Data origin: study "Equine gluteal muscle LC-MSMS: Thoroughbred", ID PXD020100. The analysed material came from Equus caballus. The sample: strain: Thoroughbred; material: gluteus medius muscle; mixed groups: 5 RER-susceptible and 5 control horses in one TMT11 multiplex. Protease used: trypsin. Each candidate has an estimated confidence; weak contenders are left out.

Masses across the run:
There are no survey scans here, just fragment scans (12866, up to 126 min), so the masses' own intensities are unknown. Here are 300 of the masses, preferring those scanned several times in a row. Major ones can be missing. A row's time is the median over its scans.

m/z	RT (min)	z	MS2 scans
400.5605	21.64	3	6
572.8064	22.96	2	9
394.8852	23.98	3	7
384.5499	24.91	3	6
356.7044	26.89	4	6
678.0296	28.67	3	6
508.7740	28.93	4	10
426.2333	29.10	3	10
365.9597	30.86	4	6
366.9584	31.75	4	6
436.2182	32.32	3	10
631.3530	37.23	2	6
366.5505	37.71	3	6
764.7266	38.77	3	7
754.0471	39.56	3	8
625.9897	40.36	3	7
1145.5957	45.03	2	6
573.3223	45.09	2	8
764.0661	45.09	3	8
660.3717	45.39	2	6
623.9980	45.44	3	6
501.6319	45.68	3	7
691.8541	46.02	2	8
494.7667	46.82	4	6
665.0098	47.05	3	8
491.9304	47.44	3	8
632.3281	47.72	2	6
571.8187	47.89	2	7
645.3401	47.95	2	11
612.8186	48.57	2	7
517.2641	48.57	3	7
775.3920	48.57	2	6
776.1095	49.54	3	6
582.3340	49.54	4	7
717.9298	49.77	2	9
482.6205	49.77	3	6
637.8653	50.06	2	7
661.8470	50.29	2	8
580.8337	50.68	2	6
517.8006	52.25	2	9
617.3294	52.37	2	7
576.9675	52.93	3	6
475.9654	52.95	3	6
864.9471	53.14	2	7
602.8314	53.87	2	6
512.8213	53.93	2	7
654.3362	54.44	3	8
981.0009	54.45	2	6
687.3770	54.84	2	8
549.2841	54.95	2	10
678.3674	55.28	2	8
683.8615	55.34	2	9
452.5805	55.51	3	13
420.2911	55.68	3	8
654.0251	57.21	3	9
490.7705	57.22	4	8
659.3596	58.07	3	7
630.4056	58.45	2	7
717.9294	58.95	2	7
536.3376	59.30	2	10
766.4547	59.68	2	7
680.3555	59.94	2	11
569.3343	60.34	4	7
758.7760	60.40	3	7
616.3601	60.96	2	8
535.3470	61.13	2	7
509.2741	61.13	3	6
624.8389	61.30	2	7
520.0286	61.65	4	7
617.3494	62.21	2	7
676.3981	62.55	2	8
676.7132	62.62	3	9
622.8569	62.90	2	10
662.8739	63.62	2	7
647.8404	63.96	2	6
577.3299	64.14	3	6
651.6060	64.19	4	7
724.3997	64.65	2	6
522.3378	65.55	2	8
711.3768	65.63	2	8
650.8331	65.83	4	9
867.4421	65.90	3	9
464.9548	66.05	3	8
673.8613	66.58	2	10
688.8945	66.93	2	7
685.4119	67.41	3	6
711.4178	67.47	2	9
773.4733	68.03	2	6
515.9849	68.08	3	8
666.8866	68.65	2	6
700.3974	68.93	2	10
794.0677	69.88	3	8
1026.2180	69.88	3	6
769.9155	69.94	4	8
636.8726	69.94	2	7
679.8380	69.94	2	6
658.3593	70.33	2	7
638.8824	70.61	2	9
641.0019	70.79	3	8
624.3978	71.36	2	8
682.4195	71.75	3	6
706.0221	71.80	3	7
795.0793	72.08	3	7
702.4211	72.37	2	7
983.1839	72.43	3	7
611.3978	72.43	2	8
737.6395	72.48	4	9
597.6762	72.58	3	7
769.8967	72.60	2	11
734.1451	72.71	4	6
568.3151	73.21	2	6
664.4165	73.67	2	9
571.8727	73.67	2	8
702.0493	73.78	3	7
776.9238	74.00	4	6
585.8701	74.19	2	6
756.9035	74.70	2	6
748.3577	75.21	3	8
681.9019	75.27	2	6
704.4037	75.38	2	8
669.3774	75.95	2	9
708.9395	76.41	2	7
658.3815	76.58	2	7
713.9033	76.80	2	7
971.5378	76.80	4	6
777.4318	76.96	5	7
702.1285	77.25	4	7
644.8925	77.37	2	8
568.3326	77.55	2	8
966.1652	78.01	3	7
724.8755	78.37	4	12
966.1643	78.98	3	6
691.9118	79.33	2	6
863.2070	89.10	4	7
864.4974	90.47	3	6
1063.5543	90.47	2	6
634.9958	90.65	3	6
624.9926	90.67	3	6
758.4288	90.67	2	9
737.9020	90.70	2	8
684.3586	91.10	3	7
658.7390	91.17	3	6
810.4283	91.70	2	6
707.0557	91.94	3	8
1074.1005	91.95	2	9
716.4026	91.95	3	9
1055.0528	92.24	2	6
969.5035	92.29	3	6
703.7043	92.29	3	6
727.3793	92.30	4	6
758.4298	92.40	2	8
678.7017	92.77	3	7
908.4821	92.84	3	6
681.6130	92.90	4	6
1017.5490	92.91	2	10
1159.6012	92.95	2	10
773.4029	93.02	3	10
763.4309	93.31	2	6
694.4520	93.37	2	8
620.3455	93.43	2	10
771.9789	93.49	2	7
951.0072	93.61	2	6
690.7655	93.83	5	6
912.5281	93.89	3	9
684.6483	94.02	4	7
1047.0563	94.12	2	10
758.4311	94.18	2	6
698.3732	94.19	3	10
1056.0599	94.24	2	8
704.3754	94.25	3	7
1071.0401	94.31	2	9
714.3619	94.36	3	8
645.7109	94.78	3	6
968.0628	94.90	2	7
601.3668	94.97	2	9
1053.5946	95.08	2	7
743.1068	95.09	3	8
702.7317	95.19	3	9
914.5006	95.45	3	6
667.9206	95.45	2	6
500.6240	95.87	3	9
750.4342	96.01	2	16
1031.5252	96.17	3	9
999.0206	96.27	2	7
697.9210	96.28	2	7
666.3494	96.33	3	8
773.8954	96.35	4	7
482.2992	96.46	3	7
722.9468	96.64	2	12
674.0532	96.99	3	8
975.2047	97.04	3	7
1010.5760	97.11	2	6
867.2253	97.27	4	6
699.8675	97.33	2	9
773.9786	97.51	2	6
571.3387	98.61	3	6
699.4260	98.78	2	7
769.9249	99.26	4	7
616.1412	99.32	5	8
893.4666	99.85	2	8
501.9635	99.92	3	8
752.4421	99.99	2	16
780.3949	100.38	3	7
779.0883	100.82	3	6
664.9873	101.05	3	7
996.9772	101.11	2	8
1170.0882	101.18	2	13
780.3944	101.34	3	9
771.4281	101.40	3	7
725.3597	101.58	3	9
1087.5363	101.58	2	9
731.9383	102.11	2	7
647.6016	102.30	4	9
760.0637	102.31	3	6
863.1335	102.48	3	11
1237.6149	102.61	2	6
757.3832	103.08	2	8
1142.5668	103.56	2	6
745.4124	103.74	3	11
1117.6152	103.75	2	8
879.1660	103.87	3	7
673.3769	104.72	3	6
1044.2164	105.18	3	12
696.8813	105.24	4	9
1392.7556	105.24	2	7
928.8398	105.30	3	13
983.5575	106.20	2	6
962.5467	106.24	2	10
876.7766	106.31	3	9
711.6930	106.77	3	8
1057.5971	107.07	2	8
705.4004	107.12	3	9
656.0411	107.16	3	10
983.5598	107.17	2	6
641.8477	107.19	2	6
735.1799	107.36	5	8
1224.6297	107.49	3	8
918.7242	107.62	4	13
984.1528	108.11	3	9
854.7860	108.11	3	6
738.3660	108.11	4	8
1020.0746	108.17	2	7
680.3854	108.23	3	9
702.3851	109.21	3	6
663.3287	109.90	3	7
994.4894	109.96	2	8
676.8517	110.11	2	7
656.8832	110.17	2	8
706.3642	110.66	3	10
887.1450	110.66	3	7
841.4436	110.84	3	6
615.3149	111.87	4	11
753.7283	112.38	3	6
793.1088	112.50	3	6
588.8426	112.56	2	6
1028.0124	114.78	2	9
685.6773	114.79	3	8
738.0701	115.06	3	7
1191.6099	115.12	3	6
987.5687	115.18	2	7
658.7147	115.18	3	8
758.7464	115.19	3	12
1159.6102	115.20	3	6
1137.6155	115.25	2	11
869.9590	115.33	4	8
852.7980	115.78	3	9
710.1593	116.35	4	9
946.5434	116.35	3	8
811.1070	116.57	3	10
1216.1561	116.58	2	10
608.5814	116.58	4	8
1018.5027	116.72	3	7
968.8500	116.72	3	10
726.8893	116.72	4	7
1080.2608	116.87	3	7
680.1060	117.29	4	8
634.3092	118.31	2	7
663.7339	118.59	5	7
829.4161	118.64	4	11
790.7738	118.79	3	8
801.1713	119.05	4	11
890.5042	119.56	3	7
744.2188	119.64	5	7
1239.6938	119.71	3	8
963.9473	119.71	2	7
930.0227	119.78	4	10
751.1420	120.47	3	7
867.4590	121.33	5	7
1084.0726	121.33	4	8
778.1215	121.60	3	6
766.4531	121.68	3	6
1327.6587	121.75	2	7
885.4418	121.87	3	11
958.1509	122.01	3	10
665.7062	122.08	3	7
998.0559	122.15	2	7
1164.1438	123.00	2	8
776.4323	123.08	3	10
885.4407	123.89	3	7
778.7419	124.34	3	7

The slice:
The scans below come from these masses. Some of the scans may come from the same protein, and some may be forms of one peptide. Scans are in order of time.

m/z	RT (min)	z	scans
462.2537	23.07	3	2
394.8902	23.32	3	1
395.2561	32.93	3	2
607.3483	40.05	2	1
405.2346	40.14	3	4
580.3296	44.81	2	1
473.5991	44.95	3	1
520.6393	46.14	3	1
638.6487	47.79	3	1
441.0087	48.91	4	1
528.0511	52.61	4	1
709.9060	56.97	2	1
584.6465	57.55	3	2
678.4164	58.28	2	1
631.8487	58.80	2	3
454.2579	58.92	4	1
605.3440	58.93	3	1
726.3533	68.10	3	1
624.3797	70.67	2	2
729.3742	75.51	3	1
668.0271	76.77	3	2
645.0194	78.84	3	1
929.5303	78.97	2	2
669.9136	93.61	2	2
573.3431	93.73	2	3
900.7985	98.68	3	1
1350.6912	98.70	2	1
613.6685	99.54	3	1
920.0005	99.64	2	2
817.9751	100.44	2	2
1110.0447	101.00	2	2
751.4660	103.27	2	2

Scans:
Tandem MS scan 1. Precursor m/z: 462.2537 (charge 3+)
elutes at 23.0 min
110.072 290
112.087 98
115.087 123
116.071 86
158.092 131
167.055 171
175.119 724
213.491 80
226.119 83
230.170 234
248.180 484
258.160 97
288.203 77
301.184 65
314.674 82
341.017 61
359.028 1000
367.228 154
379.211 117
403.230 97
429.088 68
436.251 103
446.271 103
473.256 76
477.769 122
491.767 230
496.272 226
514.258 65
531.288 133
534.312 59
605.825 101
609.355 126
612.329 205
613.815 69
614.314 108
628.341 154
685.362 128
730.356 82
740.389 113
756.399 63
Ion assignments:
112.087 → imm. R-NH3
158.092 → y(1)-NH3
175.119 → y(1)
226.119 → internal AGP
230.170 → whole tag
258.160 → b(2)(2+)
314.674 → y(5)(2+)
379.211 → b(5)(2+)
403.230 → y(3)
491.767 → b(7)(2+)
514.258 → y(4)-NH3
531.288 → y(4)
605.825 → b(9)(2+)
612.329 → b(3)-NH3
628.341 → y(5)
685.362 → y(6)
740.389 → b(5)-NH3
756.399 → y(7)
Match: [TMT6plex]-ERNAGPQIDR
P(correct): 99%

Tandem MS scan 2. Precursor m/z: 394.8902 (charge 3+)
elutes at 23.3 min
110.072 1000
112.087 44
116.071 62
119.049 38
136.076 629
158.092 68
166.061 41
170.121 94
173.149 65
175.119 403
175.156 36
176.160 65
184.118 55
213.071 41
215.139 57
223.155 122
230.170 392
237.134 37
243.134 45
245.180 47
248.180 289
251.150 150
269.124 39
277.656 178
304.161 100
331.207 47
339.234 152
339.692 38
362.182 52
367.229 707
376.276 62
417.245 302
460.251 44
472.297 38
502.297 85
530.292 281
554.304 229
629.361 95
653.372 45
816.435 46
Ion assignments:
110.072 → imm. H
112.087 → imm. R-NH3
136.076 → imm. Y
158.092 → y(1)-NH3
175.119 → y(1)
184.118 → b(1)(2+)
215.139 → internal LE-CO
223.155 → internal HL-CO
230.170 → whole tag
237.134 → internal VH
243.134 → internal LE
251.150 → internal HL
277.656 → y(4)(2+)
304.161 → y(2)
339.234 → a(1)
367.229 → b(1)
417.245 → y(3)
502.297 → a(2)
530.292 → b(2)
554.304 → y(4)
629.361 → b(3)
653.372 → y(5)
816.435 → y(6)
Match: [TMT6plex]-HYVHLER
P(correct): 99%

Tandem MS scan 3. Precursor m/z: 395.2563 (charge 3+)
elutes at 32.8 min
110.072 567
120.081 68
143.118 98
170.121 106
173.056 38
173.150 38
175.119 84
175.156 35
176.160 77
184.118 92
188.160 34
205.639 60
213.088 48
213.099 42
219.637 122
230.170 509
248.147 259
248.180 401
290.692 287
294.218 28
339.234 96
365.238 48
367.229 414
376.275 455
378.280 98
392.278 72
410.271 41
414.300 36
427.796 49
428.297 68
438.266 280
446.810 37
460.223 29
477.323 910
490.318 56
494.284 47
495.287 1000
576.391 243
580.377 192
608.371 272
Ion assignments:
110.072 → imm. H
184.118 → b(1)(2+)
219.637 → b(2)(2+)
230.170 → whole tag
248.147 → b(3)(2+)
339.234 → a(1)
365.238 → y(5)-NH3(2+)
367.229 → b(1)
376.275 → y(1)
410.271 → a(2)
438.266 → b(2)
477.323 → y(2)
495.287 → b(3)
576.391 → y(3)
580.377 → a(4)
608.371 → b(4)
Match: [TMT6plex]-HAGIVTK[TMT6plex]
P(correct): 99%

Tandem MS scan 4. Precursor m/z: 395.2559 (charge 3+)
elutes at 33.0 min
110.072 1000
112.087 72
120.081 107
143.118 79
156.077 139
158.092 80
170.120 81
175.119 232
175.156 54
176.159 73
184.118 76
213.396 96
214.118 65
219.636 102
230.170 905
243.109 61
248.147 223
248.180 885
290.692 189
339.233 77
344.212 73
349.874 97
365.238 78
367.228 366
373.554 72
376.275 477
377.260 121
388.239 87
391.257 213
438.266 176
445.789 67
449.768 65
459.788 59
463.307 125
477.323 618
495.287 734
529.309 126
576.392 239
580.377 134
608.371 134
Same precursor as scan 3 and at about the same time. The peaks in common include that scan's b(2), b(2)(2+), b(3), b(3)(2+), b(4), y(1), y(2) and y(3).
Ion assignments:
110.072 → imm. H
184.118 → b(1)(2+)
219.636 → b(2)(2+)
230.170 → whole tag
248.147 → b(3)(2+)
339.233 → a(1)
365.238 → y(5)-NH3(2+)
367.228 → b(1)
376.275 → y(1)
438.266 → b(2)
477.323 → y(2)
495.287 → b(3)
576.392 → y(3)
580.377 → a(4)
608.371 → b(4)
Match: [TMT6plex]-HAGIVTK[TMT6plex]
P(correct): 99%

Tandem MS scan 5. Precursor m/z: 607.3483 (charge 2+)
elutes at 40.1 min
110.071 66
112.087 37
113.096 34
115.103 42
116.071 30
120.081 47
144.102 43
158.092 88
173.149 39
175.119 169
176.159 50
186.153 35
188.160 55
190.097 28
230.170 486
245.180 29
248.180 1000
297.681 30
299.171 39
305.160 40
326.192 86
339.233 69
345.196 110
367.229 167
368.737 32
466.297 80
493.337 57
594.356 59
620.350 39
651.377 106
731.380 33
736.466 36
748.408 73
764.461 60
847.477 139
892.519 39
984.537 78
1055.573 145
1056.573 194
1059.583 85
Ion assignments:
110.071 → imm. H
112.087 → imm. R-NH3
120.081 → imm. F
158.092 → y(1)-NH3
175.119 → y(1)
230.170 → whole tag
299.171 → internal QGI
305.160 → y(2)-NH3
326.192 → b(4)(2+)
339.233 → a(1)
367.229 → b(1)
466.297 → b(2)
594.356 → b(3)
620.350 → y(5)
651.377 → b(4)
731.380 → y(6)-NH3
736.466 → a(5)
748.408 → y(6)
764.461 → b(5)
847.477 → y(7)
892.519 → b(6)
Match: [TMT6plex]-HVQGIQFR
P(correct): 99%

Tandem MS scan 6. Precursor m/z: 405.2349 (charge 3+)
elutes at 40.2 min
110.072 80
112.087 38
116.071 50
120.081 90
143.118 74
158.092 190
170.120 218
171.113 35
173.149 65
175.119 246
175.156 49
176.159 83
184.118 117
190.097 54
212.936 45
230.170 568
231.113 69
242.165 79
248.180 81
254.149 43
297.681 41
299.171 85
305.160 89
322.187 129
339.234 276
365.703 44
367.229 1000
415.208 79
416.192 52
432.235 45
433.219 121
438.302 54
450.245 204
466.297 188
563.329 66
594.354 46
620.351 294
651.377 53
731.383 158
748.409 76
Same neutral mass as scan 5, in a different charge state and at about the same time. The peaks in common include that scan's b(1), b(2), b(3), b(4), y(1), y(5) and y(6).
Ion assignments:
110.072 → imm. H
112.087 → imm. R-NH3
120.081 → imm. F
143.118 → internal GI-CO
158.092 → y(1)-NH3
171.113 → internal GI
175.119 → y(1)
184.118 → b(1)(2+)
230.170 → whole tag
297.681 → b(3)(2+)
299.171 → internal QGI
305.160 → y(2)-NH3
322.187 → y(2)
339.234 → a(1)
367.229 → b(1)
432.235 → y(3)-H2O
433.219 → y(3)-NH3
438.302 → a(2)
450.245 → y(3)
466.297 → b(2)
563.329 → y(4)
594.354 → b(3)
620.351 → y(5)
651.377 → b(4)
731.383 → y(6)-NH3
748.409 → y(6)
Match: [TMT6plex]-HVQGIQFR
P(correct): 99%

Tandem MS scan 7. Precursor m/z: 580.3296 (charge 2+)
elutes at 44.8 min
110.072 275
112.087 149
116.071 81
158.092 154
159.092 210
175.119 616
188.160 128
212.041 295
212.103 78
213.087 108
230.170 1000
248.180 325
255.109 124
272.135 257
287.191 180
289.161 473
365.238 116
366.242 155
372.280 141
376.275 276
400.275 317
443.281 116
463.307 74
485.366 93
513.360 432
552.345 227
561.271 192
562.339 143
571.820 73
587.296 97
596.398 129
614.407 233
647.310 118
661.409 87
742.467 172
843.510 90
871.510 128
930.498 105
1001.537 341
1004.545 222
Ion assignments:
112.087 → imm. R-NH3
158.092 → y(1)-NH3
175.119 → y(1)
230.170 → whole tag
272.135 → y(2)-NH3
287.191 → b(1)
289.161 → y(2)
372.280 → a(2)
400.275 → b(2)
485.366 → a(3)
513.360 → b(3)
571.820 → precursor-NH3(2+)
596.398 → b(4)-H2O
614.407 → b(4)
647.310 → y(5)
742.467 → b(5)
843.510 → a(6)
871.510 → b(6)
Match: [TMT6plex]-GLLTQENR
P(correct): 99%

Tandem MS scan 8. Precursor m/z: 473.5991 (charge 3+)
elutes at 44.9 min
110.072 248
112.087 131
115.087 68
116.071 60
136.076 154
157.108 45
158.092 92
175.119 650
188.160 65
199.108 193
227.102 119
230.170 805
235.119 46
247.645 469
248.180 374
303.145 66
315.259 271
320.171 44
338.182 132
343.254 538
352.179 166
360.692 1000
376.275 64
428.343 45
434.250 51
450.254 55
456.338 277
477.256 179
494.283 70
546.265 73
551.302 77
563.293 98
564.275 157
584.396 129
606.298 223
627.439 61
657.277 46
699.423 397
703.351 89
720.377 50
Ion assignments:
112.087 → imm. R-NH3
136.076 → imm. Y
157.108 → y(1)-H2O
158.092 → y(1)-NH3
175.119 → y(1)
199.108 → internal PE-CO
227.102 → internal PE
230.170 → whole tag
247.645 → y(3)(2+)
315.259 → a(1)
320.171 → internal YR
343.254 → b(1)
352.179 → y(5)-NH3(2+)
360.692 → y(5)(2+)
428.343 → a(2)
456.338 → b(2)
477.256 → y(3)-NH3
494.283 → y(3)
546.265 → internal PEYR
584.396 → b(3)
606.298 → y(4)-NH3
699.423 → b(4)
703.351 → y(5)-NH3
720.377 → y(5)
Match: [TMT6plex]-IIQDPEYRR
P(correct): 99%

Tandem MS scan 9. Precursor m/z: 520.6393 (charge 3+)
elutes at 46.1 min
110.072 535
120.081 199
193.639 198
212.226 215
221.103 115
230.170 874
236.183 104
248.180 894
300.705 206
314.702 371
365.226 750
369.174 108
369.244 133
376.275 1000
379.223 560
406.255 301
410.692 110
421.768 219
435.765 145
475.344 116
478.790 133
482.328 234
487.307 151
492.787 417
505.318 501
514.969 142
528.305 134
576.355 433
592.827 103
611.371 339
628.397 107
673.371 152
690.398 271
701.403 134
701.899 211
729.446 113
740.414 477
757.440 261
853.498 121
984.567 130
Ion assignments:
193.639 → b(1)(2+)
230.170 → whole tag
314.702 → b(3)(2+)
376.275 → y(1)
379.223 → b(4)(2+)
435.765 → b(5)(2+)
482.328 → b(2)-NH3
487.307 → y(2)-H2O
492.787 → b(6)(2+)
505.318 → y(2)
514.969 → precursor-NH3(3+)
528.305 → b(7)(2+)
576.355 → y(3)
592.827 → b(8)(2+)
611.371 → b(3)-NH3
628.397 → b(3)
673.371 → y(4)-NH3
690.398 → y(4)
729.446 → a(4)
740.414 → b(4)-NH3
757.440 → b(4)
853.498 → b(5)-NH3
984.567 → b(6)
Match: [TMT6plex]-RIEELNAEK[TMT6plex]
P(correct): 99%

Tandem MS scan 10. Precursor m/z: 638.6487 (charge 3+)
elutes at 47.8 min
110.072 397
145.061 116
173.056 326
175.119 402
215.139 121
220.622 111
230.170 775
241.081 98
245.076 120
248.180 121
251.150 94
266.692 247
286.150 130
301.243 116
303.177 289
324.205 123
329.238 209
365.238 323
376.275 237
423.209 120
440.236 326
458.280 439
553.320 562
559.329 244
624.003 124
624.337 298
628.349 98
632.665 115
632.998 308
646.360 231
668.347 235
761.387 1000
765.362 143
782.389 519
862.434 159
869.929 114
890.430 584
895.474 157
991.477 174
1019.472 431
Ion assignments:
110.072 → imm. H
175.119 → y(1)
220.622 → y(3)(2+)
230.170 → whole tag
245.076 → internal DE
251.150 → internal LH
286.150 → y(2)-NH3
301.243 → a(1)
303.177 → y(2)
329.238 → b(1)
423.209 → y(3)-NH3
440.236 → y(3)
458.280 → b(2)
553.320 → y(4)
559.329 → b(3)
628.349 → b(4)-H2O
646.360 → b(4)
668.347 → y(5)
761.387 → b(5)
765.362 → y(6)-NH3
782.389 → y(6)
862.434 → a(6)
890.430 → b(6)
895.474 → y(7)
991.477 → a(7)
1019.472 → b(7)
Match: [TMT6plex]-VETSDEEINDLHQR
P(correct): 99%

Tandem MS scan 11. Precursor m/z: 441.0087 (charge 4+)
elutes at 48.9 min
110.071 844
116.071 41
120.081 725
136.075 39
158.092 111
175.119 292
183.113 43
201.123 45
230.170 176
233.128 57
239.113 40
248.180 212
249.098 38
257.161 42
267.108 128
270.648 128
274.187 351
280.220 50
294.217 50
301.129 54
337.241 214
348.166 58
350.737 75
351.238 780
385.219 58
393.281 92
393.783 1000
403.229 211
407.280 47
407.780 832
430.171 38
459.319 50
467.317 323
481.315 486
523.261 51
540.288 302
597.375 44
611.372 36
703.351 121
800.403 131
Ion assignments:
110.071 → imm. H
120.081 → imm. F
136.075 → imm. Y
158.092 → y(1)-NH3
175.119 → y(1)
230.170 → whole tag
239.113 → internal HE-CO
249.098 → internal HE-H2O
257.161 → y(2)-NH3
267.108 → internal HE
270.648 → y(4)(2+)
274.187 → y(2)
294.217 → b(1)(2+)
301.129 → internal YH
351.238 → b(2)(2+)
385.219 → y(3)-H2O
403.229 → y(3)
407.780 → b(3)(2+)
430.171 → internal YHE
481.315 → b(4)(2+)
523.261 → y(4)-NH3
540.288 → y(4)
611.372 → b(6)(2+)
703.351 → y(5)
800.403 → y(6)
Match: [TMT6plex]-K[TMT6plex]NIFPYHEVR
P(correct): 99%

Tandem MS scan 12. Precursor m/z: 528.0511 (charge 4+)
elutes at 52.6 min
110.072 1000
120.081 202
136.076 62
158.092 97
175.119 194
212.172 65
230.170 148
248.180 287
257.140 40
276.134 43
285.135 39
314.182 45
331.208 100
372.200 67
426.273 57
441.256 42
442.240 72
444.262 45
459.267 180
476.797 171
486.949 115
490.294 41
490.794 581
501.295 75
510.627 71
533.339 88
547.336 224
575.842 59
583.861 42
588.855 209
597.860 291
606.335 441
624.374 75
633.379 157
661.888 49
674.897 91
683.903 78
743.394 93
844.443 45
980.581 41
Ion assignments:
110.072 → imm. H
120.081 → imm. F
136.076 → imm. Y
158.092 → y(1)-NH3
175.119 → y(1)
230.170 → whole tag
257.140 → internal HF-CO
276.134 → internal FQ
285.135 → internal HF
314.182 → y(3)-NH3
331.208 → y(3)
372.200 → y(6)(2+)
426.273 → b(3)(2+)
441.256 → y(4)-H2O
442.240 → y(4)-NH3
459.267 → y(4)
490.794 → b(4)(2+)
547.336 → b(5)(2+)
588.855 → b(6)-H2O(2+)
597.860 → b(6)(2+)
606.335 → y(5)
624.374 → b(7)-H2O(2+)
633.379 → b(7)(2+)
674.897 → b(8)-H2O(2+)
683.903 → b(8)(2+)
743.394 → y(6)
844.443 → y(7)
980.581 → b(4)
Match: [TMT6plex]-K[TMT6plex]YTEITATHFQGVR
P(correct): 99%

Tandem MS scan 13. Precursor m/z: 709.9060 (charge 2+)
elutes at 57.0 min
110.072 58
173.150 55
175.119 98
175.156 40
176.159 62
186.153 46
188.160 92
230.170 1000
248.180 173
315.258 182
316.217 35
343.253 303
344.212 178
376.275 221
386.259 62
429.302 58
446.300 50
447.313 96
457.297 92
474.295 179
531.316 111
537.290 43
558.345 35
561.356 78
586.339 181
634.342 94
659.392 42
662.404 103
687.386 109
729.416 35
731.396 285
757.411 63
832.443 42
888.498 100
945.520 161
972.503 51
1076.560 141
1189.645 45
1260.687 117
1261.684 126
Ion assignments:
230.170 → whole tag
315.258 → a(1)
343.253 → b(1)
376.275 → y(1)
429.302 → y(2)-H2O
446.300 → a(2)
447.313 → y(2)
474.295 → b(2)
531.316 → b(3)
561.356 → y(3)
662.404 → y(4)
729.416 → a(5)
757.411 → b(5)
888.498 → y(6)
945.520 → y(7)
972.503 → b(7)
1076.560 → y(8)
Match: [TMT6plex]-LMGPETNAK[TMT6plex]
P(correct): 99%

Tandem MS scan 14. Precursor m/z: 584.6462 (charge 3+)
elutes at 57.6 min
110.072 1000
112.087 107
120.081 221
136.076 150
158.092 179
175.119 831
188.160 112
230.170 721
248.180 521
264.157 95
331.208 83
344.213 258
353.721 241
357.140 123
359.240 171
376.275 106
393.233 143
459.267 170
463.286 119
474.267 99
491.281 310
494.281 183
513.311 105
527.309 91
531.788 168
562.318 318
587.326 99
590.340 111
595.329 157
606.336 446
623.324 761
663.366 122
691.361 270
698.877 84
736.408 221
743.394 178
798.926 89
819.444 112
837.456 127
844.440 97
Against scan 12, this peptide measures about 357.26 Da lighter. Shared peaks include scan 12's y(1), y(3), y(4), y(5), y(6) and y(7). Shifted by that mass: that scan's b(4) to 623.324 (b(3) here).
Ion assignments:
110.072 → imm. H
112.087 → imm. R-NH3
120.081 → imm. F
136.076 → imm. Y
158.092 → y(1)-NH3
175.119 → y(1)
230.170 → whole tag
331.208 → y(3)
393.233 → b(1)
459.267 → y(4)
494.281 → b(2)
595.329 → a(3)
606.336 → y(5)
623.324 → b(3)
736.408 → b(4)
743.394 → y(6)
819.444 → b(5)-H2O
837.456 → b(5)
844.440 → y(7)
Match: [TMT6plex]-YTEITATHFQGVR
P(correct): 99%

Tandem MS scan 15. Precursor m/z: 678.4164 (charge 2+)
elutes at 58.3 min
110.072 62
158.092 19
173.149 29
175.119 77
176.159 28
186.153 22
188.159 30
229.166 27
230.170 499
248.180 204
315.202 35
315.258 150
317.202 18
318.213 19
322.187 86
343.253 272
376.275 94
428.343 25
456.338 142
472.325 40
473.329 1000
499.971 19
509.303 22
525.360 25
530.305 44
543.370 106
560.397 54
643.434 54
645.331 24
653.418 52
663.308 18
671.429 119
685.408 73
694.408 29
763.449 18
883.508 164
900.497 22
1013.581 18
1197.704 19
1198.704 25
Ion assignments:
230.170 → whole tag
315.258 → a(1)
343.253 → b(1)
376.275 → y(1)
428.343 → a(2)
456.338 → b(2)
473.329 → y(2)
525.360 → b(3)-H2O
543.370 → b(3)
643.434 → a(4)
653.418 → b(4)-H2O
671.429 → b(4)
685.408 → y(4)
883.508 → b(6)
900.497 → y(6)
1013.581 → y(7)
Match: [TMT6plex]-IISQPDPK[TMT6plex]
P(correct): 99%

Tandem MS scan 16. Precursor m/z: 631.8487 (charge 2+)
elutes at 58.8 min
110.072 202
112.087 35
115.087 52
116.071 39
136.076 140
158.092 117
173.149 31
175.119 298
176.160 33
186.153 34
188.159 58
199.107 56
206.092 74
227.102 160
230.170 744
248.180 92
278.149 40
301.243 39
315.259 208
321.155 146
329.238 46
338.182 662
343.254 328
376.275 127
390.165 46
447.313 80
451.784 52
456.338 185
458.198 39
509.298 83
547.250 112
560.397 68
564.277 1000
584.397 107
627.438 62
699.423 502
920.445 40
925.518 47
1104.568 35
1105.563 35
Compared with scan 8, the neutral mass is about 156.09 Da lighter. Shared peaks include scan 8's b(1), b(2), b(3), b(4) and y(1). Moved by the same mass: that scan's y(3) to 338.182 (y(2) here), y(5) to 564.277 (y(4) here).
Ion assignments:
112.087 → imm. R-NH3
136.076 → imm. Y
158.092 → y(1)-NH3
175.119 → y(1)
199.107 → internal PE-CO
227.102 → internal PE
230.170 → whole tag
315.259 → a(1)
321.155 → y(2)-NH3
338.182 → y(2)
343.254 → b(1)
390.165 → internal PEY
456.338 → b(2)
547.250 → y(4)-NH3
564.277 → y(4)
584.397 → b(3)
699.423 → b(4)
920.445 → y(7)
925.518 → b(6)
Match: [TMT6plex]-IIQDPEYR
P(correct): 99%

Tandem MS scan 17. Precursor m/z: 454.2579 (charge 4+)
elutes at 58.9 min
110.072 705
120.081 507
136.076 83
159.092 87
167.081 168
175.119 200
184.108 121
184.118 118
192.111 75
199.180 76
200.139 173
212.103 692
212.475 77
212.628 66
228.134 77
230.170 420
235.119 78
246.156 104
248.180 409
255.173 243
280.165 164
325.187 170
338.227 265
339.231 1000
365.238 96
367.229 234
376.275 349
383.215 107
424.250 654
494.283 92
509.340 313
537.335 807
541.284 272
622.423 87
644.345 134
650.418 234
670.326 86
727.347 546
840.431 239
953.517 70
Ion assignments:
110.072 → imm. H
175.119 → y(1)
184.108 → internal PN-CO
184.118 → b(1)(2+)
192.111 → y(3)(2+)
200.139 → internal NL-CO
212.103 → internal PN
212.628 → b(2)(2+)
228.134 → internal NL
230.170 → whole tag
246.156 → y(2)
325.187 → internal IPN
339.231 → a(1)
367.229 → b(1)
383.215 → y(3)
424.250 → b(2)
509.340 → a(3)
537.335 → b(3)
541.284 → y(5)
622.423 → a(4)
650.418 → b(4)
670.326 → y(6)
727.347 → y(7)
840.431 → y(8)
953.517 → y(9)
Match: [TMT6plex]-HGLIPNLLGEGTHAR
P(correct): 99%

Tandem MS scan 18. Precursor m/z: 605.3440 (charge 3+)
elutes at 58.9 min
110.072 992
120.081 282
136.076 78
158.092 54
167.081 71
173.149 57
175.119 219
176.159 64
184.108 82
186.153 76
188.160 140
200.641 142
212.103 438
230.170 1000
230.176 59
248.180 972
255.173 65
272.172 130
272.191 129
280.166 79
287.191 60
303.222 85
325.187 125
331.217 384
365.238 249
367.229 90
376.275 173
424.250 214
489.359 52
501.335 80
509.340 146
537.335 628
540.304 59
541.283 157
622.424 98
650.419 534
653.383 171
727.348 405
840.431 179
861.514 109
The same neutral mass as scan 17, in a different charge state and at about the same time. The peaks in common include that scan's b(1), b(2), b(3), b(4), y(1), y(5), y(7) and y(8).
Ion assignments:
110.072 → imm. H
158.092 → y(1)-NH3
175.119 → y(1)
184.108 → internal PN-CO
212.103 → internal PN
230.170 → whole tag
325.187 → internal IPN
365.238 → b(5)-H2O(2+)
367.229 → b(1)
424.250 → b(2)
509.340 → a(3)
537.335 → b(3)
541.283 → y(5)
622.424 → a(4)
650.419 → b(4)
727.348 → y(7)
840.431 → y(8)
861.514 → b(6)
Match: [TMT6plex]-HGLIPNLLGEGTHAR
P(correct): 99%

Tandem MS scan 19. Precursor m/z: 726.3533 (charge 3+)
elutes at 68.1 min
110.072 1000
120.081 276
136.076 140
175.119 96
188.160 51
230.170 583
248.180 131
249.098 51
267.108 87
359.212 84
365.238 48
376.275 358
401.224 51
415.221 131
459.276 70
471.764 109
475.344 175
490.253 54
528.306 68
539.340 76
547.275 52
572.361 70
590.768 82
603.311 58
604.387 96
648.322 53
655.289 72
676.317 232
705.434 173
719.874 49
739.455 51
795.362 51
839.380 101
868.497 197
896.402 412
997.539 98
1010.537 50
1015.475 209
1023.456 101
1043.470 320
Ion assignments:
110.072 → imm. H
120.081 → imm. F
136.076 → imm. Y
230.170 → whole tag
249.098 → internal HE-H2O
267.108 → internal HE
359.212 → b(1)
376.275 → y(1)
475.344 → y(2)
490.253 → b(2)
547.275 → b(3)
590.768 → b(8)(2+)
604.387 → y(3)
648.322 → a(4)
655.289 → b(9)(2+)
676.317 → b(4)
705.434 → y(4)
839.380 → b(5)
868.497 → y(5)
896.402 → b(6)
997.539 → y(6)
1015.475 → a(7)
1043.470 → b(7)
Match: [TMT6plex]-EMGEYGFHEYTEVK[TMT6plex]
P(correct): 99%

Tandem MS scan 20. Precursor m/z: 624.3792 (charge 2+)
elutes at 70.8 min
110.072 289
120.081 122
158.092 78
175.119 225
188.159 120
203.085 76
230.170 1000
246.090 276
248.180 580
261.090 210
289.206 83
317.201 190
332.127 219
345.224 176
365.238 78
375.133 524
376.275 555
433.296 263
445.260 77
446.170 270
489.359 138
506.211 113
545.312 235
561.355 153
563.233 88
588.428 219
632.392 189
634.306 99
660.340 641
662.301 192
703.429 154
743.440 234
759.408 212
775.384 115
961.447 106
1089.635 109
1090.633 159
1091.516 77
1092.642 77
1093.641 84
Ion assignments:
230.170 → whole tag
289.206 → a(1)
317.201 → b(1)
376.275 → y(1)
489.359 → y(2)
545.312 → b(3)
588.428 → y(3)
660.340 → b(4)
759.408 → b(5)
Match: [TMT6plex]-SLDDVIK[TMT6plex]
P(correct): 99%

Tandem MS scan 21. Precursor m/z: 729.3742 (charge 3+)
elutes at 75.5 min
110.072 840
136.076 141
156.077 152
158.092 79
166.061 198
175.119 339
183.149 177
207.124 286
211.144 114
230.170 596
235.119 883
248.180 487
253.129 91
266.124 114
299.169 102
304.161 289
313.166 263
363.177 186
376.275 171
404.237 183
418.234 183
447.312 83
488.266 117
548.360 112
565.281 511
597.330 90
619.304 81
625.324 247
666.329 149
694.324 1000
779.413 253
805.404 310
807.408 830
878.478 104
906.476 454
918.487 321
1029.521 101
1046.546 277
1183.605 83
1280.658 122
Ion assignments:
110.072 → imm. H
136.076 → imm. Y
158.092 → y(1)-NH3
175.119 → y(1)
207.124 → internal PH-CO
230.170 → whole tag
235.119 → internal PH
266.124 → internal HQ
304.161 → y(2)
363.177 → internal PHQ
565.281 → b(3)
619.304 → y(5)
666.329 → a(4)
694.324 → b(4)
779.413 → a(5)
805.404 → y(7)
807.408 → b(5)
878.478 → a(6)
906.476 → b(6)
918.487 → y(8)
1029.521 → y(9)-NH3
1046.546 → y(9)
1183.605 → y(10)
1280.658 → y(11)
Match: [TMT6plex]-GYDELVPHQISVVSEER
P(correct): 99%

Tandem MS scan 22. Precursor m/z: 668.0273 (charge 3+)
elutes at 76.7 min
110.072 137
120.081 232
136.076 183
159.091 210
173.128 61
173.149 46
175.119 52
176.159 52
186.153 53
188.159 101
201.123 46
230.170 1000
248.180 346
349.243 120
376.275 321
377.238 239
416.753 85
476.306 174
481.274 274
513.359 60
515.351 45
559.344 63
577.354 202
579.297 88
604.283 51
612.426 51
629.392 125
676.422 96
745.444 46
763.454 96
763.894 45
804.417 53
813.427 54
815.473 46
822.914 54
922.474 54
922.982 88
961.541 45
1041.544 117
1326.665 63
Ion assignments:
120.081 → imm. F
136.076 → imm. Y
159.091 → imm. W
173.128 → internal VT-CO
201.123 → internal VT
230.170 → whole tag
349.243 → a(1)
376.275 → y(1)
377.238 → b(1)
416.753 → y(4)(2+)
476.306 → b(2)
481.274 → y(5)(2+)
515.351 → y(2)-NH3
559.344 → b(3)-H2O
577.354 → b(3)
629.392 → y(3)-NH3
676.422 → b(4)
745.444 → b(5)-H2O
763.454 → b(5)
763.894 → y(10)(2+)
804.417 → y(11)-H2O(2+)
813.427 → y(11)(2+)
815.473 → y(4)-NH3
961.541 → y(5)
1041.544 → b(7)
1326.665 → y(8)
Match: [TMT6plex]-FVTVSYDEWNRK[TMT6plex]
P(correct): 99%

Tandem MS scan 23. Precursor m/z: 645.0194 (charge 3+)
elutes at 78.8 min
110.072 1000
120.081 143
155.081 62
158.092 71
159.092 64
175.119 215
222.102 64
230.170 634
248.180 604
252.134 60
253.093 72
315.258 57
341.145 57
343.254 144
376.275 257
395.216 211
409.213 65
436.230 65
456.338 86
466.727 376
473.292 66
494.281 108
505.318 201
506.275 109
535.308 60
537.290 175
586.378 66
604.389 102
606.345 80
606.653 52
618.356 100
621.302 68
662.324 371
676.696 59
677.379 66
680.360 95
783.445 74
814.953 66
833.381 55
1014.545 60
Ion assignments:
110.072 → imm. H
159.092 → imm. W
230.170 → whole tag
376.275 → y(1)
409.213 → b(4)(2+)
466.727 → b(5)(2+)
494.281 → b(2)
505.318 → y(2)
586.378 → y(3)-H2O
604.389 → y(3)
618.356 → y(9)-H2O(2+)
680.360 → b(3)
Match: [TMT6plex]-YTWHDVGQLVEK[TMT6plex]
P(correct): 99%

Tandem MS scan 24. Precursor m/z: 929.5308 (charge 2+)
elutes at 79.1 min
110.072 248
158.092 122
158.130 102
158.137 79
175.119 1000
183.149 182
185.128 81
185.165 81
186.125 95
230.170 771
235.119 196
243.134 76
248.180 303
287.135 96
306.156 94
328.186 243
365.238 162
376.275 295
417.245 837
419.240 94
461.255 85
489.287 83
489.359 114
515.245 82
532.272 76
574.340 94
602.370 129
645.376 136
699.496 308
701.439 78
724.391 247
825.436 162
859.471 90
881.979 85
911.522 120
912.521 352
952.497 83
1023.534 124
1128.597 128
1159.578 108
Ion assignments:
230.170 → whole tag
376.275 → y(1)
461.255 → b(3)
489.359 → y(2)
574.340 → b(4)
645.376 → b(5)
699.496 → y(4)
859.471 → b(7)
1159.578 → b(10)
Match: [TMT6plex]-SGSLAVDNADPILK[TMT6plex]
P(correct): 99%

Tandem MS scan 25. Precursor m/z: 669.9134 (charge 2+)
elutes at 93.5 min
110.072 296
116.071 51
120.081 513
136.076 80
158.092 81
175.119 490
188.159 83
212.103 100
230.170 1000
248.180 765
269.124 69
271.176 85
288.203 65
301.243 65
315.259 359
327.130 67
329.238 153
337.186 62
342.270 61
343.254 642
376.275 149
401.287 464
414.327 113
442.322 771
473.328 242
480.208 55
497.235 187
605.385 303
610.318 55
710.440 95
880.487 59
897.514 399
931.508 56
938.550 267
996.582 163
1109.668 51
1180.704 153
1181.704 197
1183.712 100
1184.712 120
Ion assignments:
158.092 → y(1)-NH3
175.119 → y(1)
212.103 → internal PN
230.170 → whole tag
269.124 → internal PNG
271.176 → y(2)-NH3
288.203 → y(2)
315.259 → a(1)
343.254 → b(1)
401.287 → y(3)
414.327 → a(2)
442.322 → b(2)
497.235 → internal PNGLD
610.318 → internal PNGLDI
710.440 → b(5)
880.487 → y(8)-NH3
897.514 → y(8)
938.550 → b(7)
996.582 → y(9)
Match: [TMT6plex]-IVPNGLDILR
P(correct): 99%

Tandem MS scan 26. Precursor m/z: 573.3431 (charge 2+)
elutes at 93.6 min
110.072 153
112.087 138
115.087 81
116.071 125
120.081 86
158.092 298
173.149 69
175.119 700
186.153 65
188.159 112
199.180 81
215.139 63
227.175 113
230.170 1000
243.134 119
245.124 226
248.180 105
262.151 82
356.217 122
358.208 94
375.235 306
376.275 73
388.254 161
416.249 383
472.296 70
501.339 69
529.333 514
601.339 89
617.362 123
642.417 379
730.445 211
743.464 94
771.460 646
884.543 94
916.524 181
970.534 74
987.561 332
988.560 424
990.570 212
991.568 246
Ion assignments:
112.087 → imm. R-NH3
158.092 → y(1)-NH3
175.119 → y(1)
199.180 → internal LL-CO
215.139 → internal LE-CO
227.175 → internal LL
230.170 → whole tag
243.134 → internal LE
245.124 → y(2)-NH3
262.151 → y(2)
356.217 → internal LLE
358.208 → y(3)-NH3
375.235 → y(3)
388.254 → a(1)
416.249 → b(1)
501.339 → a(2)
529.333 → b(2)
617.362 → y(5)
642.417 → b(3)
730.445 → y(6)
743.464 → a(4)
771.460 → b(4)
884.543 → b(5)
Match: [TMT6plex]-WLLELSR
P(correct): 99%

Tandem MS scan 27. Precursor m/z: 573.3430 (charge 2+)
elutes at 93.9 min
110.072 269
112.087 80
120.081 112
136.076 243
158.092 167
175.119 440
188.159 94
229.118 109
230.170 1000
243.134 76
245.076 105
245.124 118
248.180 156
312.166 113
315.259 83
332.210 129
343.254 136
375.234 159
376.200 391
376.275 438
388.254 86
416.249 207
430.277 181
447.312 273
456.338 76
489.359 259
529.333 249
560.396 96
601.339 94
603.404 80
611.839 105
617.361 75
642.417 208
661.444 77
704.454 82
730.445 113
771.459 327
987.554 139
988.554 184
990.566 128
Same precursor as scan 26 and at about the same time. Recurring here: scan 26's b(1), b(2), b(3), b(4), y(1), y(3), y(5) and y(6).
Ion assignments:
112.087 → imm. R-NH3
158.092 → y(1)-NH3
175.119 → y(1)
230.170 → whole tag
245.124 → y(2)-NH3
375.234 → y(3)
388.254 → a(1)
416.249 → b(1)
529.333 → b(2)
617.361 → y(5)
642.417 → b(3)
730.445 → y(6)
771.459 → b(4)
Match: [TMT6plex]-WLLELSR
P(correct): 99%

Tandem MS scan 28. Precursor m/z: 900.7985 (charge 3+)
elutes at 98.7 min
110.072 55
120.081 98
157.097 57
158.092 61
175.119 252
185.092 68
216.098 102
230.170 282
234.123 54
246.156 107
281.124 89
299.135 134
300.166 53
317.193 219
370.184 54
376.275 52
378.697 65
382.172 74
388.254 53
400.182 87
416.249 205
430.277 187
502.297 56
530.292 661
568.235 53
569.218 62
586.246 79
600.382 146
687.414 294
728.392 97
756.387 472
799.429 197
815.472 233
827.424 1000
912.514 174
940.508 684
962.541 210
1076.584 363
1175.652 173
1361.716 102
Ion assignments:
120.081 → imm. F
157.097 → internal PS-CO
158.092 → y(1)-NH3
175.119 → y(1)
185.092 → internal PS
216.098 → internal NT
230.170 → whole tag
246.156 → y(2)
281.124 → internal PSN-H2O
299.135 → internal PSN
300.166 → y(3)-NH3
317.193 → y(3)
388.254 → a(1)
400.182 → internal PSNT
416.249 → b(1)
430.277 → y(4)
502.297 → a(2)
530.292 → b(2)
586.246 → internal PSNTGE
600.382 → y(6)
687.414 → y(7)
728.392 → a(4)
756.387 → b(4)
799.429 → a(5)
815.472 → y(8)
827.424 → b(5)
912.514 → a(6)
940.508 → b(6)
962.541 → y(9)
1076.584 → y(10)
1175.652 → y(11)
1361.716 → y(13)
Match: [TMT6plex]-WNPEALPSNTGEVNFQSGIIAAR
P(correct): 99%

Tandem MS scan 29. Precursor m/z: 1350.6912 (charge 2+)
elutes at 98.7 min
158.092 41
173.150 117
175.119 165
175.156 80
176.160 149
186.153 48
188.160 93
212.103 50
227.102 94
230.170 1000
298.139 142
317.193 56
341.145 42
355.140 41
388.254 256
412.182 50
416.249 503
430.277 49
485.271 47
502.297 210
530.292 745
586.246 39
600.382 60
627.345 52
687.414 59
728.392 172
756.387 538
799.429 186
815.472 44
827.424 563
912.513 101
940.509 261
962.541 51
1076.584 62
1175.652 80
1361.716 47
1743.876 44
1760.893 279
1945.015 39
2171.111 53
The same neutral mass as scan 28, at another charge and at about the same time. Recurring here: scan 28's y(4), y(6), y(7), y(8), y(9), y(10), y(11) and y(13).
Ion assignments:
158.092 → y(1)-NH3
175.119 → y(1)
212.103 → internal NP
227.102 → internal PE
230.170 → whole tag
298.139 → internal PEA
317.193 → y(3)
341.145 → internal NPE
388.254 → a(1)
412.182 → internal NPEA
416.249 → b(1)
430.277 → y(4)
502.297 → a(2)
530.292 → b(2)
586.246 → internal PSNTGE
600.382 → y(6)
627.345 → b(3)
687.414 → y(7)
728.392 → a(4)
756.387 → b(4)
799.429 → a(5)
815.472 → y(8)
827.424 → b(5)
912.513 → a(6)
940.509 → b(6)
962.541 → y(9)
1076.584 → y(10)
1175.652 → y(11)
1361.716 → y(13)
1743.876 → y(17)-NH3
1760.893 → y(17)
1945.015 → y(19)
2171.111 → y(21)
Match: [TMT6plex]-WNPEALPSNTGEVNFQSGIIAAR
P(correct): 99%

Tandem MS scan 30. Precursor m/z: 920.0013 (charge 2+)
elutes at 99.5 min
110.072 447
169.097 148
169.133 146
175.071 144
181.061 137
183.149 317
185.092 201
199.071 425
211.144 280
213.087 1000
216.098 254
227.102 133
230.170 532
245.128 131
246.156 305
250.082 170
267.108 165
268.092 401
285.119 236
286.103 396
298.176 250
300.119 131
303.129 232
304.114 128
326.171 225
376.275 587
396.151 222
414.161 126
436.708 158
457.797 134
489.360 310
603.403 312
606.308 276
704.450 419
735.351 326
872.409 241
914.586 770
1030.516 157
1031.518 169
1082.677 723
Ion assignments:
199.071 → b(2)-H2O
230.170 → whole tag
285.119 → internal SSQ-H2O
286.103 → b(3)-H2O
303.129 → internal SSQ
304.114 → b(3)
326.171 → internal PDI
376.275 → y(1)
414.161 → b(4)-H2O
489.360 → y(2)
603.403 → y(3)
704.450 → y(4)
914.586 → y(6)
1082.677 → y(8)
Match: [Acetyl]-SSSQPDIPAPLTNLK[TMT6plex]
P(correct): 99%
Probable co-eluting peptide: [TMT6plex]-FNDEHIPDSPFVVPVASLSDDAR, charge 3, m/z 919.45; its peaks: y(2) 246.156, b(3) 606.308, b(4) 735.351, b(5) 872.409, y(10) 1030.516

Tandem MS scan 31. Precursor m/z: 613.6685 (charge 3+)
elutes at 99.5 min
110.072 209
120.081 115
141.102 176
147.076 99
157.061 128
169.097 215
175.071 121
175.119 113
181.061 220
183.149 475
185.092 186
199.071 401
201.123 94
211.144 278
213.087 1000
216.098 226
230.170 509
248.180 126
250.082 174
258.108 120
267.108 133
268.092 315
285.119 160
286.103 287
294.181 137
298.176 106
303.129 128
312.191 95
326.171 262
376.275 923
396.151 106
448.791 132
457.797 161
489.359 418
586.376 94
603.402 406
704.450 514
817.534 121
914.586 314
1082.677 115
The same neutral mass as scan 30, in a different charge state and at about the same time. Recurring here: scan 30's y(1), y(2), y(3), y(4), y(6) and y(8).
Ion assignments:
199.071 → b(2)-H2O
230.170 → whole tag
285.119 → internal SSQ-H2O
286.103 → b(3)-H2O
294.181 → internal PLT-H2O
303.129 → internal SSQ
312.191 → internal PLT
326.171 → internal PDI
376.275 → y(1)
448.791 → y(6)-H2O(2+)
457.797 → y(6)(2+)
489.359 → y(2)
586.376 → y(3)-NH3
603.402 → y(3)
704.450 → y(4)
817.534 → y(5)
914.586 → y(6)
1082.677 → y(8)
Match: [Acetyl]-SSSQPDIPAPLTNLK[TMT6plex]
P(correct): 99%

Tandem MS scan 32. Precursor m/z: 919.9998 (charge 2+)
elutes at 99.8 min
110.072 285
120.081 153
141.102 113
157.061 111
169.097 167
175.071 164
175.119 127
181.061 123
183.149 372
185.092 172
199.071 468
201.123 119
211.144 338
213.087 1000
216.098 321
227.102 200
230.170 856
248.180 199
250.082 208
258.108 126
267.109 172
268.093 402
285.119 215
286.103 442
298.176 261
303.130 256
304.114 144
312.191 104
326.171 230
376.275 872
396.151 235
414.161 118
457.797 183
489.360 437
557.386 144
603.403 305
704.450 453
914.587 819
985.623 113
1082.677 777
Same neutral mass as scan 31, at another charge and at about the same time. Shared peaks include that scan's y(1), y(2), y(3), y(4), y(6) and y(8).
Ion assignments:
141.102 → internal PA-CO
157.061 → internal SS-H2O
169.097 → internal PA
175.071 → internal SS
183.149 → internal IP-CO
185.092 → internal PD-CO
199.071 → b(2)-H2O
211.144 → internal IP
213.087 → internal PD
216.098 → internal SQ
230.170 → whole tag
285.119 → internal SSQ-H2O
286.103 → b(3)-H2O
303.130 → internal SSQ
304.114 → b(3)
312.191 → internal PLT
326.171 → internal PDI
376.275 → y(1)
414.161 → b(4)-H2O
489.360 → y(2)
603.403 → y(3)
704.450 → y(4)
914.587 → y(6)
985.623 → y(7)
1082.677 → y(8)
Match: [Acetyl]-SSSQPDIPAPLTNLK[TMT6plex]
P(correct): 99%

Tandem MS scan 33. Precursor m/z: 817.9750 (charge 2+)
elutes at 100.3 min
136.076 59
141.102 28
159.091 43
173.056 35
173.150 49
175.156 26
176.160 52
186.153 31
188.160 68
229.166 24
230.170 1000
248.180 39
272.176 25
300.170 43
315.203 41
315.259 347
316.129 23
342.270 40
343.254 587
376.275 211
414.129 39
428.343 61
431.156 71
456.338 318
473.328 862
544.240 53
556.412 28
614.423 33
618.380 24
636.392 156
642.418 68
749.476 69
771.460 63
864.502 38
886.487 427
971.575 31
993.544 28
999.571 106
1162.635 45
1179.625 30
Ion assignments:
136.076 → imm. Y
159.091 → imm. W
230.170 → whole tag
272.176 → internal IW-CO
300.170 → internal IW
315.259 → a(1)
316.129 → internal WE
343.254 → b(1)
376.275 → y(1)
428.343 → a(2)
431.156 → internal WED
456.338 → b(2)
473.328 → y(2)
544.240 → internal IWED
614.423 → a(3)
618.380 → y(3)-H2O
636.392 → y(3)
642.418 → b(3)
749.476 → y(4)
771.460 → b(4)
864.502 → y(5)
886.487 → b(5)
971.575 → a(6)
993.544 → y(6)
999.571 → b(6)
1162.635 → b(7)
1179.625 → y(7)
Match: [TMT6plex]-IIWEDIYPK[TMT6plex]
P(correct): 99%

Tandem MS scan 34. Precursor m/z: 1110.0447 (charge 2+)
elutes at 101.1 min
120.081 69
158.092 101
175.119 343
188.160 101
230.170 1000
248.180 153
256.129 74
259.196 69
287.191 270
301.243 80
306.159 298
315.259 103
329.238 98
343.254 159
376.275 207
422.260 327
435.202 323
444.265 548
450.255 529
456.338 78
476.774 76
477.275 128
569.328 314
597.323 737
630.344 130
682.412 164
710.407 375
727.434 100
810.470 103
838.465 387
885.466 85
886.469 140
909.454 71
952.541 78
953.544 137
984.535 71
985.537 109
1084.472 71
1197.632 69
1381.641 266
Ion assignments:
120.081 → imm. F
158.092 → y(1)-NH3
175.119 → y(1)
230.170 → whole tag
259.196 → a(1)
287.191 → b(1)
306.159 → y(2)
422.260 → a(2)
435.202 → y(3)
450.255 → b(2)
569.328 → a(3)
597.323 → b(3)
682.412 → a(4)
710.407 → b(4)
810.470 → a(5)
838.465 → b(5)
1084.472 → y(9)
1381.641 → y(12)
Match: [TMT6plex]-GYFIQPTVFSNVSDEMR
P(correct): 99%

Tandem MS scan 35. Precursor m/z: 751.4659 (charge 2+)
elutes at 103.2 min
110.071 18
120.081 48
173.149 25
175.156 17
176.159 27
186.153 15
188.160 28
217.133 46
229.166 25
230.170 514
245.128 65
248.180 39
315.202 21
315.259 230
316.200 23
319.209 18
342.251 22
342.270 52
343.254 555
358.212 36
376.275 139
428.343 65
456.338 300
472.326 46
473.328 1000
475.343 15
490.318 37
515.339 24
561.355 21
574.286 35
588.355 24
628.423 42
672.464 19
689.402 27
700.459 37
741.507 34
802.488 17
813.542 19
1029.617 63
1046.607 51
Ion assignments:
120.081 → imm. F
217.133 → internal PF-CO
230.170 → whole tag
245.128 → internal PF
315.259 → a(1)
343.254 → b(1)
358.212 → internal IPF
376.275 → y(1)
428.343 → a(2)
456.338 → b(2)
473.328 → y(2)
574.286 → internal PFLTD
588.355 → y(3)
672.464 → a(4)
689.402 → y(4)
700.459 → b(4)
802.488 → y(5)
813.542 → b(5)
1029.617 → b(7)
1046.607 → y(7)
Match: [TMT6plex]-IIPFLTDPK[TMT6plex]
P(correct): 99%

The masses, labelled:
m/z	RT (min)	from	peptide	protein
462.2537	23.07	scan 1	[TMT6plex]-ERNAGPQIDR	AGL
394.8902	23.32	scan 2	[TMT6plex]-HYVHLER	AGL
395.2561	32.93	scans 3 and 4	[TMT6plex]-HAGIVTK[TMT6plex]	AGL
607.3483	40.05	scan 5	[TMT6plex]-HVQGIQFR	AGL
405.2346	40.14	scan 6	[TMT6plex]-HVQGIQFR	AGL
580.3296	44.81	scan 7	[TMT6plex]-GLLTQENR	AGL
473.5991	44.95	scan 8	[TMT6plex]-IIQDPEYRR	AGL
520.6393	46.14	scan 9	[TMT6plex]-RIEELNAEK[TMT6plex]	AGL
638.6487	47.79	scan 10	[TMT6plex]-VETSDEEINDLHQR	EPHX1
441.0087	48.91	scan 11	[TMT6plex]-K[TMT6plex]NIFPYHEVR	AGL
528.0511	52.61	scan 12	[TMT6plex]-K[TMT6plex]YTEITATHFQGVR	AGL
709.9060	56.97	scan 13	[TMT6plex]-LMGPETNAK[TMT6plex]	AGL
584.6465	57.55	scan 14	[TMT6plex]-YTEITATHFQGVR	AGL
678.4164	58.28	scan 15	[TMT6plex]-IISQPDPK[TMT6plex]	AGL
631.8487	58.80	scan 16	[TMT6plex]-IIQDPEYR	AGL
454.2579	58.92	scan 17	[TMT6plex]-HGLIPNLLGEGTHAR	AGL
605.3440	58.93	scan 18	[TMT6plex]-HGLIPNLLGEGTHAR	AGL
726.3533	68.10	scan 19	[TMT6plex]-EMGEYGFHEYTEVK[TMT6plex]	ALDH1A1
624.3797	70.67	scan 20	[TMT6plex]-SLDDVIK[TMT6plex]	ALDH1A1
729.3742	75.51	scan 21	[TMT6plex]-GYDELVPHQISVVSEER	AGL
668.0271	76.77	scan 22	[TMT6plex]-FVTVSYDEWNRK[TMT6plex]	AGL
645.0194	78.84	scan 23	[TMT6plex]-YTWHDVGQLVEK[TMT6plex]	AGL
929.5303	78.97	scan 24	[TMT6plex]-SGSLAVDNADPILK[TMT6plex]	AGL
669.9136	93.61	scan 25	[TMT6plex]-IVPNGLDILR	AGL
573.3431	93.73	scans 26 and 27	[TMT6plex]-WLLELSR	AGL
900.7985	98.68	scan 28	[TMT6plex]-WNPEALPSNTGEVNFQSGIIAAR	AGL
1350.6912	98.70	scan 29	[TMT6plex]-WNPEALPSNTGEVNFQSGIIAAR	AGL
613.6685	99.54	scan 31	[Acetyl]-SSSQPDIPAPLTNLK[TMT6plex]	a variant or close relative of ALDH1A1
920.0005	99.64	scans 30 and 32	[Acetyl]-SSSQPDIPAPLTNLK[TMT6plex]	a variant or close relative of ALDH1A1
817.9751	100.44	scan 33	[TMT6plex]-IIWEDIYPK[TMT6plex]	AGL
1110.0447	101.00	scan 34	[TMT6plex]-GYFIQPTVFSNVSDEMR	ALDH1A1
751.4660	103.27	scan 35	[TMT6plex]-IIPFLTDPK[TMT6plex]	EPHX1

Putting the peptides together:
- Scans 1, 2, 3, 4, 5, 6, 7, 8, 9, 11, 12, 13, 14, 15, 16, 17, 18, 21, 22, 23, 24, 25, 26, 27, 28, 29 and 33: 22 peptides of Glycogen debranching enzyme (AGL, A8BQB4). These scans cover residues 192-203, 287-295, 315-322, 324-331, 336-344, 378-386, 512-525, 660-676, 681-703, 821-827, 877-890, 1134-1148, 1168-1177, 1212-1229, 1297-1313, 1320-1331, 1469-1477 and 1489-1495 of its 1533 residues.
- Scans 10 and 35: 2 peptides of Epoxide hydrolase 1 (EPHX1, A0A9L0TSG4). These scans cover residues 156-169 and 263-271 of its 558 residues.
- Scans 19, 20, 30, 31, 32 and 34: 4 peptides of Aldehyde dehydrogenase 1A1 (ALDH1A1, P15437) or of its close relatives.